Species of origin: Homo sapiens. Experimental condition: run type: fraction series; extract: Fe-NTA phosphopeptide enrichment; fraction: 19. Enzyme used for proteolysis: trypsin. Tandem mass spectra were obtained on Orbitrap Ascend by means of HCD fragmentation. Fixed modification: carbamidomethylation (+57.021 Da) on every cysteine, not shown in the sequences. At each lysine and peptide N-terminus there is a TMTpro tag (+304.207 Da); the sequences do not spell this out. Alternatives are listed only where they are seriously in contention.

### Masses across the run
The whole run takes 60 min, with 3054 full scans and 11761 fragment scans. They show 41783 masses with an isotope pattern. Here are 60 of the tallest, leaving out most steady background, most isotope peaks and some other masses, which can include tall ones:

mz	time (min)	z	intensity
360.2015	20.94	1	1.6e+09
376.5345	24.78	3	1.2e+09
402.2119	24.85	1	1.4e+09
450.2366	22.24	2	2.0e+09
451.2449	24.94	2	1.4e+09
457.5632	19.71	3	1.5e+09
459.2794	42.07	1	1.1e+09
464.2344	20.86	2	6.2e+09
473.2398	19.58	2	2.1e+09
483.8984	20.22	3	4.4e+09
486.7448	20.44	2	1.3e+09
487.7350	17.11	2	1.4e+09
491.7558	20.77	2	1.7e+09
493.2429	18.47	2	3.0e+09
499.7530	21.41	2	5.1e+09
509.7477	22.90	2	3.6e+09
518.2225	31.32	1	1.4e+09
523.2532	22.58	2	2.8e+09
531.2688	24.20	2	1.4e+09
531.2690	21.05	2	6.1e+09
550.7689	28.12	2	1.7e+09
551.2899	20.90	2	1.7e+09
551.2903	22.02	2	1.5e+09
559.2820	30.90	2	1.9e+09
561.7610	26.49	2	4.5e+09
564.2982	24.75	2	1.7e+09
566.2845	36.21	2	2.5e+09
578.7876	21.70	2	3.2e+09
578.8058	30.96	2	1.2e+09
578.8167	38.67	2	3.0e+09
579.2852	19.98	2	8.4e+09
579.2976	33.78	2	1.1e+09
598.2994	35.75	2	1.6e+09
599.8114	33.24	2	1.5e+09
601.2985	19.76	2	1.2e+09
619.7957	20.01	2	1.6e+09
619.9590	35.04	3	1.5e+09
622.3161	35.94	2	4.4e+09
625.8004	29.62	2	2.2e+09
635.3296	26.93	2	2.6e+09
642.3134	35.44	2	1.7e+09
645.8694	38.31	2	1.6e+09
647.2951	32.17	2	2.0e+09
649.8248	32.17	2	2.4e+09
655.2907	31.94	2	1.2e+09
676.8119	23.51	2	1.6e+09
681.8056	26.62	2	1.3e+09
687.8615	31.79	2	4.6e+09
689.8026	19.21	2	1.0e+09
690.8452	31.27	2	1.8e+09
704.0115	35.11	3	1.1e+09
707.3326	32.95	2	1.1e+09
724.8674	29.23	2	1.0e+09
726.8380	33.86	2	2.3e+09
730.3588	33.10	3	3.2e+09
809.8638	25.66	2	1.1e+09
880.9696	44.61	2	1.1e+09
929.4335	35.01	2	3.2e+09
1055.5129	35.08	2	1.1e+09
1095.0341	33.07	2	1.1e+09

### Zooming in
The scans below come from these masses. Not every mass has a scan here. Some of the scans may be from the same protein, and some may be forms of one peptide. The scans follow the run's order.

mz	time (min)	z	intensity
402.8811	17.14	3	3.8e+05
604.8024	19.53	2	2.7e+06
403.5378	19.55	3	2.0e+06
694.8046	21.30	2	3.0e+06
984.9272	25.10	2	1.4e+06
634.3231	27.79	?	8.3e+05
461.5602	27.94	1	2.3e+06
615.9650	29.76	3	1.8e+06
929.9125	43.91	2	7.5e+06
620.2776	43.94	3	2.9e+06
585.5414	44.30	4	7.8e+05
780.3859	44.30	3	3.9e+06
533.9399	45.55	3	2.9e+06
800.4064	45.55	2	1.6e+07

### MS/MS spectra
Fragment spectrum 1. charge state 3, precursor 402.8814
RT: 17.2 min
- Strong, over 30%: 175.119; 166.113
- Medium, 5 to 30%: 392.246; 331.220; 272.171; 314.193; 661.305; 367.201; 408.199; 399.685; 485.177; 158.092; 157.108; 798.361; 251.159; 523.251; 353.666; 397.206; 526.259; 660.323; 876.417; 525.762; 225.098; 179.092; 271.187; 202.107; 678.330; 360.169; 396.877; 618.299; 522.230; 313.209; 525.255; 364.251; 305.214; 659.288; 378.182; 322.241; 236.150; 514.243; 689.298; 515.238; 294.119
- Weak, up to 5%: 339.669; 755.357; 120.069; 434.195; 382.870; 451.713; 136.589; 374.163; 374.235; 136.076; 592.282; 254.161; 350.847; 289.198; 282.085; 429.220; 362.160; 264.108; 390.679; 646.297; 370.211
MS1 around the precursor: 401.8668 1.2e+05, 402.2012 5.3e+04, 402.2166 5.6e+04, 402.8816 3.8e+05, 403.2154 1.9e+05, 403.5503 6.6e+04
Assignment: SHS[Dehydrated]YDRR
Reliability: 90%
Source protein: Serine/Arginine-related protein 53 (RSRC1, Q96IZ7)
Interpreted peaks:
mz,ion
136.076,imm Y
157.108,y(1)-H2O
158.092,y(1)-NH3
166.113,y(2)(2+)
175.119,y(1)
305.214,tag ion
313.209,y(2)-H2O
314.193,y(2)-NH3
331.220,y(2)
339.669,y(5)(2+)
364.251,a(1)
392.246,b(1)
396.877,precursor-H2O(3+)
397.206,precursor-NH3(3+)
399.685,y(6)-NH3(2+)
408.199,y(6)(2+)
429.220,y(3)-NH3
485.177,internal HS[Dehydrated]YD
592.282,y(4)-NH3
660.323,y(5)-H2O
661.305,y(5)-NH3
678.330,y(5)
798.361,y(6)-NH3
876.417,b(5)

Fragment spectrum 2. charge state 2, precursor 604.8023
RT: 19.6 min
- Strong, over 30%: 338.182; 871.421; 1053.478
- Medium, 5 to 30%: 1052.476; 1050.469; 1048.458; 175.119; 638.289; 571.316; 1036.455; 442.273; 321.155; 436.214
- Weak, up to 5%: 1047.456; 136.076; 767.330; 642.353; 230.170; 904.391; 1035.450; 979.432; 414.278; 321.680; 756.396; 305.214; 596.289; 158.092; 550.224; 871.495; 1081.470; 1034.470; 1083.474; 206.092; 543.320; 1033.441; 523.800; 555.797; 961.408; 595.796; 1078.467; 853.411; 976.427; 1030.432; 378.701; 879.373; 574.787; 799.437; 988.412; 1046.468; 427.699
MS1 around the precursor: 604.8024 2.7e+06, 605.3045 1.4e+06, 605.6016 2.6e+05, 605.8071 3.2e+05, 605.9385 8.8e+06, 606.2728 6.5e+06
Assignment: HEANDYR
Reliability: 99%
Source protein: Glial fibrillary acidic protein (GFAP, P14136)
Interpreted peaks:
mz,ion
136.076,imm Y
158.092,y(1)-NH3
175.119,y(1)
305.214,tag ion
321.155,y(2)-NH3
338.182,y(2)
378.701,b(4)(2+)
414.278,a(1)
427.699,b(5)-NH3(2+)
436.214,b(5)(2+)
442.273,b(1)
543.320,a(2)
550.224,y(4)-NH3
571.316,b(2)
595.796,precursor-H2O(2+)
596.289,precursor-NH3(2+)
638.289,y(5)
642.353,b(3)
756.396,b(4)
767.330,y(6)
853.411,b(5)-H2O
871.421,b(5)

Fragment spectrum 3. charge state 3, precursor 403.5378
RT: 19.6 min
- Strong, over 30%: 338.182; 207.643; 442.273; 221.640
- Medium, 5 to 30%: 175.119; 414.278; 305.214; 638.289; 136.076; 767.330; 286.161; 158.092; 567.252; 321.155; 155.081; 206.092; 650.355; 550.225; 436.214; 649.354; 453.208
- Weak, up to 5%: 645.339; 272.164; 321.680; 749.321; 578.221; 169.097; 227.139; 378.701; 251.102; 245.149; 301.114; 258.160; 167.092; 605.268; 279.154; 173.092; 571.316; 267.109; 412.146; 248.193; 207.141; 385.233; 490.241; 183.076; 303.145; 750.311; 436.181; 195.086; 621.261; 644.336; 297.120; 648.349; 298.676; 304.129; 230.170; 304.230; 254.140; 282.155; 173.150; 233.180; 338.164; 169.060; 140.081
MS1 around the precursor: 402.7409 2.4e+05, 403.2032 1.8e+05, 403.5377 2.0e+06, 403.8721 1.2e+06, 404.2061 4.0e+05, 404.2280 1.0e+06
The same neutral mass as scan 2, in a different charge state and at about the same time. Recurring here: that scan's b(1), b(2), b(4)(2+), b(5)(2+), y(1), y(2), y(5) and y(6).
Assignment: HEANDYR
Reliability: 99%
Source protein: Glial fibrillary acidic protein (GFAP, P14136)
Interpreted peaks:
mz,ion
136.076,imm Y
158.092,y(1)-NH3
175.119,y(1)
221.640,b(1)(2+)
286.161,b(2)(2+)
301.114,internal AND
305.214,tag ion
321.155,y(2)-NH3
321.680,b(3)(2+)
338.182,y(2)
378.701,b(4)(2+)
414.278,a(1)
436.181,y(3)-NH3
436.214,b(5)(2+)
442.273,b(1)
453.208,y(3)
550.225,y(4)-NH3
567.252,y(4)
571.316,b(2)
621.261,y(5)-NH3
638.289,y(5)
749.321,y(6)-H2O
750.311,y(6)-NH3
767.330,y(6)

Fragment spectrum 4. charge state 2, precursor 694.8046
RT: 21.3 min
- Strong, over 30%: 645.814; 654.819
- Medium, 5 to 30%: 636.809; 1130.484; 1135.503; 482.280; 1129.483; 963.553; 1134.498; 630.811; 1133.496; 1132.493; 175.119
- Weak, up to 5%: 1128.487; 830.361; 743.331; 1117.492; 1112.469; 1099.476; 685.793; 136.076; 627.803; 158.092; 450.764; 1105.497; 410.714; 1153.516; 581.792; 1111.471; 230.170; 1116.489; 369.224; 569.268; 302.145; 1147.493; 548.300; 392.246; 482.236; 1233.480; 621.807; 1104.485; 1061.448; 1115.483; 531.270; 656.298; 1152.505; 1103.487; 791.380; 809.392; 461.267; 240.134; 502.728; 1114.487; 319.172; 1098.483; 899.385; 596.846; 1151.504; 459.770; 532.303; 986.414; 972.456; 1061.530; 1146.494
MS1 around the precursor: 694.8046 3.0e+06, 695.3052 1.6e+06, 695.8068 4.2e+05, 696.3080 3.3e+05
Assignment: SS[Phospho]SSSSYGSR
Reliability: 90%
Source protein: Serine/Arginine-related protein 53 (RSRC1, Q96IZ7)
Interpreted peaks:
mz,ion
136.076,imm Y
158.092,y(1)-NH3
175.119,y(1)
302.145,y(3)-NH3
319.172,y(3)
392.246,b(1)
461.267,b(2)-H3PO4
482.236,y(4)
548.300,b(3)-H3PO4
569.268,y(5)
645.814,precursor-H3PO4(2+)
656.298,y(6)
685.793,precursor-H2O(2+)
743.331,y(7)
809.392,b(6)-H3PO4
830.361,y(8)
899.385,y(9)-H3PO4
972.456,b(7)-H3PO4

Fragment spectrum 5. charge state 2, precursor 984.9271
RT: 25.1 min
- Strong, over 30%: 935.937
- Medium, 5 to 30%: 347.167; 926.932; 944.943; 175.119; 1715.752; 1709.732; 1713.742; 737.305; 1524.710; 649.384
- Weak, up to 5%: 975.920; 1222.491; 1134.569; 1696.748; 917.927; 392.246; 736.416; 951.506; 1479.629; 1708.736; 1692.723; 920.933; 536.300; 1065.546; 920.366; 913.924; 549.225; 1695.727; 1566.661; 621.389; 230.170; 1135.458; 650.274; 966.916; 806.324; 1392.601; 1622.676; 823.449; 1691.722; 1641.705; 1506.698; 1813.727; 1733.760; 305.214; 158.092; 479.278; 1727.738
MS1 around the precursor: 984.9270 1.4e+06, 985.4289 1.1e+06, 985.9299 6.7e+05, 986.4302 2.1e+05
Assignment: SSGISSQNS[Phospho]STSDGDR
Reliability: 98%
Source protein: CDKN2A-interacting protein (CDKN2AIP, Q9NXV6)
Interpreted peaks:
mz,ion
158.092,y(1)-NH3
175.119,y(1)
305.214,tag ion
347.167,y(3)
392.246,b(1)
479.278,b(2)
536.300,b(3)
549.225,y(5)
621.389,a(4)
649.384,b(4)
650.274,y(6)
736.416,b(5)
737.305,y(7)
806.324,y(8)-H3PO4
823.449,b(6)
920.366,y(9)-H3PO4
935.937,precursor-H3PO4(2+)
951.506,b(7)
975.920,precursor-H2O(2+)
1065.546,b(8)
1134.569,b(9)-H3PO4
1135.458,y(11)-H3PO4
1222.491,y(12)-H3PO4
1392.601,y(14)-H3PO4
1479.629,y(15)-H3PO4
1524.710,b(13)-H3PO4
1622.676,b(13)
1696.748,b(15)-H3PO4

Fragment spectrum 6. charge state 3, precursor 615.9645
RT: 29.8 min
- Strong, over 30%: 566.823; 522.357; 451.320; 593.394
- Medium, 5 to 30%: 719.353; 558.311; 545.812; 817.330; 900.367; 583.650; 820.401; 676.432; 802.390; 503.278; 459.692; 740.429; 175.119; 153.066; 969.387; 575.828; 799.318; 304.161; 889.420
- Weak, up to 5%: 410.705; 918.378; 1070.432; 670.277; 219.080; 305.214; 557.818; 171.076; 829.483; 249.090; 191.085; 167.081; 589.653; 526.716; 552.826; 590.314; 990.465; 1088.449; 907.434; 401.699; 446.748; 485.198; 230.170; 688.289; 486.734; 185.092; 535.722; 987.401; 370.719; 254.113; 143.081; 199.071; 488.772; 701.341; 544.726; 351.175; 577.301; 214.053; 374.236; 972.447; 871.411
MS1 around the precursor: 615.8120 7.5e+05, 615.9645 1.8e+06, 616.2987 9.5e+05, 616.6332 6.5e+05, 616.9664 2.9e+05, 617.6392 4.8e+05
Assignment: S[Phospho]ESETSTM[Oxidation]AAK
Reliability: 98%
Source protein: Protein ARK2N (ARK2N, Q96B23)
Interpreted peaks:
mz,ion
143.081,internal AA
191.085,internal M[Oxidation]A-CO
219.080,internal M[Oxidation]A
249.090,internal TM[Oxidation]
305.214,tag ion
370.719,y(4)(2+)
451.320,y(1)
503.278,b(2)-H3PO4
522.357,y(2)
590.314,b(3)-H3PO4
593.394,y(3)
670.277,b(3)-H2O
676.432,y(4)-CH4SO
688.289,b(3)
719.353,b(4)-H3PO4
740.429,y(4)
799.318,b(4)-H2O
817.330,b(4)
820.401,b(5)-H3PO4
900.367,b(5)-H2O
907.434,b(6)-H3PO4
918.378,b(5)
987.401,b(6)-H2O
1088.449,b(7)-H2O

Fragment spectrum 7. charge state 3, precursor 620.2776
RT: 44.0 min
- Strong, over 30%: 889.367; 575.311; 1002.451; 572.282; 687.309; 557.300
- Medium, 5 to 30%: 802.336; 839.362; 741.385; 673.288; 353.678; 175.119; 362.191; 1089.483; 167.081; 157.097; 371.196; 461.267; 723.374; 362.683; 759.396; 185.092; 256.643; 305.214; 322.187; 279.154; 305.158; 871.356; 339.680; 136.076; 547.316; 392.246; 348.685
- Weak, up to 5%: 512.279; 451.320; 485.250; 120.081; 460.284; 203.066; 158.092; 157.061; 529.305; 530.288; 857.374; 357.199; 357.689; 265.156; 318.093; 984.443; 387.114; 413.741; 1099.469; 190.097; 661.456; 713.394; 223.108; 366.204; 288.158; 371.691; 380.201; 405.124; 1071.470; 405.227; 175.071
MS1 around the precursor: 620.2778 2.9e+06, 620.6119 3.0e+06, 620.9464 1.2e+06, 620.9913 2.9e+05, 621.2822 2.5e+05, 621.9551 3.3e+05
Assignment: SS[Phospho]NPSISDDSYFR
Reliability: 98%
Source protein: SURP and G-patch domain-containing protein 2 (SUGP2, Q8IX01)
Interpreted peaks:
mz,ion
120.081,imm F
136.076,imm Y
157.097,internal PS-CO
158.092,y(1)-NH3
167.081,internal PS-H2O
175.071,internal SD-CO
175.119,y(1)
185.092,internal PS
203.066,internal SD
305.158,y(2)-NH3
305.214,tag ion
318.093,internal SDD
322.187,y(2)
392.246,b(1)
405.124,internal SDDS
461.267,b(2)-H3PO4
485.250,y(3)
572.282,y(4)
575.311,b(3)-H3PO4
673.288,b(3)
687.309,y(5)
759.396,b(5)-H3PO4
802.336,y(6)
839.362,b(5)-H2O
857.374,b(5)
871.356,y(7)-H2O
889.367,y(7)
984.443,y(8)-H2O
1002.451,y(8)
1071.470,y(9)-H2O
1089.483,y(9)

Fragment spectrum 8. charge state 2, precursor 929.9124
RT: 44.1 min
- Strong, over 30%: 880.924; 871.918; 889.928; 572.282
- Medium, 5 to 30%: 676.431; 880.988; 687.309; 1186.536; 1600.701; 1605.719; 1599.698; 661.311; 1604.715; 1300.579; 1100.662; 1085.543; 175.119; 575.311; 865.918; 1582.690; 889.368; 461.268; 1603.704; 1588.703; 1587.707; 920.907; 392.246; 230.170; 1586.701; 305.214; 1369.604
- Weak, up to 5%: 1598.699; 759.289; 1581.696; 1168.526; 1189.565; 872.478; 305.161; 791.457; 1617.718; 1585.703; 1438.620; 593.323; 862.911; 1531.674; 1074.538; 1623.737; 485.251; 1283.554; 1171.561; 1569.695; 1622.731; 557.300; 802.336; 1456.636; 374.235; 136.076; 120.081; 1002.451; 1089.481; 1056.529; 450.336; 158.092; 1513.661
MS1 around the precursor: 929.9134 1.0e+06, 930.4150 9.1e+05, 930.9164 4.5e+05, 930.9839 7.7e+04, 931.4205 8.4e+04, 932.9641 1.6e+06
The same neutral mass as scan 7, at another charge and at about the same time. Recurring here: scan 7's y(1), y(3), y(4), y(5), y(6), y(7), y(8) and y(9).
Assignment: SS[Phospho]NPSISDDSYFR
Reliability: 98%
Source protein: SURP and G-patch domain-containing protein 2 (SUGP2, Q8IX01)
Interpreted peaks:
mz,ion
120.081,imm F
136.076,imm Y
158.092,y(1)-NH3
175.119,y(1)
305.161,y(2)-NH3
305.214,tag ion
392.246,b(1)
461.268,b(2)-H3PO4
485.251,y(3)
572.282,y(4)
575.311,b(3)-H3PO4
687.309,y(5)
802.336,y(6)
872.478,b(6)-H3PO4
880.924,precursor-H3PO4(2+)
889.368,y(7)
920.907,precursor-H2O(2+)
1002.451,y(8)
1074.538,b(8)-H3PO4
1089.481,y(9)
1168.526,y(10)-H2O
1186.536,y(10)
1189.565,b(9)-H3PO4
1283.554,y(11)-NH3
1300.579,y(11)
1369.604,y(12)-H3PO4

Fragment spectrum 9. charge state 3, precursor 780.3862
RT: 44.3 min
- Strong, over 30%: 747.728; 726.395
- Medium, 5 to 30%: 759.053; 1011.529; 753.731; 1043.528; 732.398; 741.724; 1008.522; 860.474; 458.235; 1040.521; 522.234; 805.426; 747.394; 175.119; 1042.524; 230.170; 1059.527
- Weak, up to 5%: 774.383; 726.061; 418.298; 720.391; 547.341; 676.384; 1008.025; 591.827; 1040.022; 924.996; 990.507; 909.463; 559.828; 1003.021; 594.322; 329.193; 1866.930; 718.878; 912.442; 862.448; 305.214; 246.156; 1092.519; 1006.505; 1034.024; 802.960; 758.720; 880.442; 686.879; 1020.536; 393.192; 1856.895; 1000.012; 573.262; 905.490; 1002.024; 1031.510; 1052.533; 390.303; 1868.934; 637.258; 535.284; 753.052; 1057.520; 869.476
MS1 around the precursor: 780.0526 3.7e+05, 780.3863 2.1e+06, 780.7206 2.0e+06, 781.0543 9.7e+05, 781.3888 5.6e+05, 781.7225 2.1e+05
Assignment: LEEEGQS[Phospho]LKDEM[Oxidation]AR
Reliability: 99%
Source protein: Glial fibrillary acidic protein (GFAP, P14136)
Interpreted peaks:
mz,ion
175.119,y(1)
246.156,y(2)
305.214,tag ion
329.193,y(3)-CH4SO
390.303,a(1)
393.192,y(3)
418.298,b(1)
458.235,y(4)-CH4SO
522.234,y(4)
535.284,y(6)(2+)
547.341,b(2)
559.828,y(7)-CH4SO(2+)
573.262,y(5)-CH4SO
591.827,y(7)(2+)
637.258,y(5)
676.384,b(3)
718.878,y(10)-H3PO4(2+)
747.728,precursor-H3PO4(3+)
759.053,precursor-CH4SO(3+)
774.383,precursor-H2O(3+)
802.960,b(9)-H3PO4(2+)
805.426,b(4)
860.474,b(10)-H3PO4(2+)
862.448,b(5)
909.463,b(10)(2+)
912.442,y(13)-H3PO4(2+)
924.996,b(11)-H3PO4(2+)
990.507,b(6)
1034.024,b(13)-H3PO4(2+)
1052.533,y(6)-NH3
1059.527,b(7)-H3PO4

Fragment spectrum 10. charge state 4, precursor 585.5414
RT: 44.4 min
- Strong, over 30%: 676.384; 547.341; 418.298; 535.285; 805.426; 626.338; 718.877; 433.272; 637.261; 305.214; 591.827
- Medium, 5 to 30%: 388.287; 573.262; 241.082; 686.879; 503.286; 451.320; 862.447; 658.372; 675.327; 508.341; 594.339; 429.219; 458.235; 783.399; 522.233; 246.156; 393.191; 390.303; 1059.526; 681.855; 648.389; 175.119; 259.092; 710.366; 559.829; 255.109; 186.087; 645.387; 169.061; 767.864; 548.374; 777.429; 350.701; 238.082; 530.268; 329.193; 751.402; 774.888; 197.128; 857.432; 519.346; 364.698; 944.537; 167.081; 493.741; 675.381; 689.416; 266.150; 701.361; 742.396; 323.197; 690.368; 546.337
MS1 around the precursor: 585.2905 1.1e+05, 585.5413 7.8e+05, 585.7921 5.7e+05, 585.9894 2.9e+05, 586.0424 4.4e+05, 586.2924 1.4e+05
Same neutral mass as scan 9, at another charge and at about the same time. Recurring here: scan 9's b(5), y(1), y(2), y(3), y(4), y(5), y(6)(2+) and y(7)(2+).
Assignment: LEEEGQS[Phospho]LKDEM[Oxidation]AR
Reliability: 99%
Source protein: Glial fibrillary acidic protein (GFAP, P14136)
Interpreted peaks:
mz,ion
175.119,y(1)
186.087,internal GQ
241.082,internal EE-H2O
246.156,y(2)
259.092,internal EE
305.214,tag ion
329.193,y(3)-CH4SO
390.303,a(1)
393.191,y(3)
418.298,b(1)
458.235,y(4)-CH4SO
503.286,y(6)-CH4SO(2+)
519.346,a(2)
522.233,y(4)
535.285,y(6)(2+)
547.341,b(2)
559.829,y(7)-CH4SO(2+)
573.262,y(5)-CH4SO
591.827,y(7)(2+)
626.338,y(8)-H3PO4(2+)
637.261,y(5)
648.389,a(3)
658.372,b(3)-H2O
675.327,y(8)(2+)
676.384,b(3)
690.368,y(9)-H3PO4(2+)
718.877,y(10)-H3PO4(2+)
767.864,y(10)(2+)
777.429,a(4)
783.399,y(11)-H3PO4(2+)
805.426,b(4)
862.447,b(5)
1059.526,b(7)-H3PO4

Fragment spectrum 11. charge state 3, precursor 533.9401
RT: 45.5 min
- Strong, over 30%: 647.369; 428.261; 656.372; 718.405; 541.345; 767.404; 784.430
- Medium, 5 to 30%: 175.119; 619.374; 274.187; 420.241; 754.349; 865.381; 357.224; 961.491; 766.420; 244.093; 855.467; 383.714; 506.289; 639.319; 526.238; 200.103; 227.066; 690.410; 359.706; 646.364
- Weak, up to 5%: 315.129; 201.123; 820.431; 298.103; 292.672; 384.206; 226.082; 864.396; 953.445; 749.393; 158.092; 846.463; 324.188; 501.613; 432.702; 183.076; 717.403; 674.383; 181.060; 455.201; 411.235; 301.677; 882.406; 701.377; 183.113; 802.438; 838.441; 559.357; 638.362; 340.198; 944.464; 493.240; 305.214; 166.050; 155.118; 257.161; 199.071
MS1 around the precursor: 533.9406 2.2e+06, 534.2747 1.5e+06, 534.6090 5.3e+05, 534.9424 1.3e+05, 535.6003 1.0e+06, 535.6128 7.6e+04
Assignment: DNLAQDLAT[Phospho]VR
Reliability: 99%
Source protein: Glial fibrillary acidic protein (GFAP, P14136)
Interpreted peaks:
mz,ion
158.092,y(1)-NH3
175.119,y(1)
200.103,internal AQ
244.093,internal QD
257.161,y(2)-NH3
274.187,y(2)
305.214,tag ion
315.129,internal AQD
357.224,y(3)-H3PO4
420.241,b(1)
428.261,y(4)-H3PO4
432.702,y(7)-H2O(2+)
455.201,y(3)
506.289,a(2)
526.238,y(4)
541.345,y(5)-H3PO4
619.374,a(3)
639.319,y(5)
647.369,b(3)
656.372,y(6)-H3PO4
690.410,a(4)
701.377,b(4)-NH3
718.405,b(4)
754.349,y(6)
784.430,y(7)-H3PO4
846.463,b(5)
855.467,y(8)-H3PO4
864.396,y(7)-H2O
865.381,y(7)-NH3
882.406,y(7)
944.464,b(6)-NH3
953.445,y(8)
961.491,b(6)

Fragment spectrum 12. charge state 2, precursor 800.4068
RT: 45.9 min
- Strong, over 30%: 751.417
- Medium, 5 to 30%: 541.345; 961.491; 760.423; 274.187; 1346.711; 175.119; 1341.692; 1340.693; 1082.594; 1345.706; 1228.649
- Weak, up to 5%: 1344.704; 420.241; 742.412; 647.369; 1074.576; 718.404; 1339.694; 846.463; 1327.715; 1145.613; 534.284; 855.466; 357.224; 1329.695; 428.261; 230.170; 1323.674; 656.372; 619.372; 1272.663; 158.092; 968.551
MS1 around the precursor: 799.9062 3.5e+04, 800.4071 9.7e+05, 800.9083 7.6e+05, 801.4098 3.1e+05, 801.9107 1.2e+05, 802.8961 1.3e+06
Same neutral mass as scan 11, in a different charge state and at about the same time. Shared peaks include that scan's b(1), b(3), b(4), b(5), b(6), y(1) and y(2).
Assignment: DNLAQDLAT[Phospho]VR
Reliability: 99%
Source protein: Glial fibrillary acidic protein (GFAP, P14136)
Interpreted peaks:
mz,ion
158.092,y(1)-NH3
175.119,y(1)
274.187,y(2)
357.224,y(3)-H3PO4
420.241,b(1)
428.261,y(4)-H3PO4
534.284,b(2)
541.345,y(5)-H3PO4
619.372,a(3)
647.369,b(3)
656.372,y(6)-H3PO4
718.404,b(4)
751.417,precursor-H3PO4(2+)
846.463,b(5)
855.466,y(8)-H3PO4
961.491,b(6)
968.551,y(9)-H3PO4
1074.576,b(7)
1082.594,y(10)-H3PO4
1145.613,b(8)
1228.649,b(9)-H3PO4
1327.715,b(10)-H3PO4

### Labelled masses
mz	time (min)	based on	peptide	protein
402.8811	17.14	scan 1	SHS[Dehydrated]YDRR	RSRC1
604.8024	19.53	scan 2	HEANDYR	GFAP
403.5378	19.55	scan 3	HEANDYR	GFAP
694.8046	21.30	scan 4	SS[Phospho]SSSSYGSR	RSRC1
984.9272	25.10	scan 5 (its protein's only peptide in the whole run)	SSGISSQNS[Phospho]STSDGDR	CDKN2AIP (rests on one peptide)
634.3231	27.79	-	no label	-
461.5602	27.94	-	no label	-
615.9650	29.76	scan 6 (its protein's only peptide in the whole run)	S[Phospho]ESETSTM[Oxidation]AAK	ARK2N (rests on one peptide)
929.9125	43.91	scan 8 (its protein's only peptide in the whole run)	SS[Phospho]NPSISDDSYFR	SUGP2 (rests on one peptide)
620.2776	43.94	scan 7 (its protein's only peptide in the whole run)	SS[Phospho]NPSISDDSYFR	SUGP2 (rests on one peptide)
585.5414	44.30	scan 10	LEEEGQS[Phospho]LKDEM[Oxidation]AR	GFAP
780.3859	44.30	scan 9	LEEEGQS[Phospho]LKDEM[Oxidation]AR	GFAP
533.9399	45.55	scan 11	DNLAQDLAT[Phospho]VR	GFAP
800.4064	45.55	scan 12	DNLAQDLAT[Phospho]VR	GFAP

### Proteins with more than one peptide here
- Scans 1 and 4: 2 peptides of Serine/Arginine-related protein 53 (RSRC1, Q96IZ7). These scans cover residues 59-65 and 70-79 of its 334 residues.
- Scans 2, 3, 9, 10, 11 and 12: 3 peptides of Glial fibrillary acidic protein (GFAP, P14136). These scans cover residues 142-152, 280-286 and 331-344 of its 432 residues.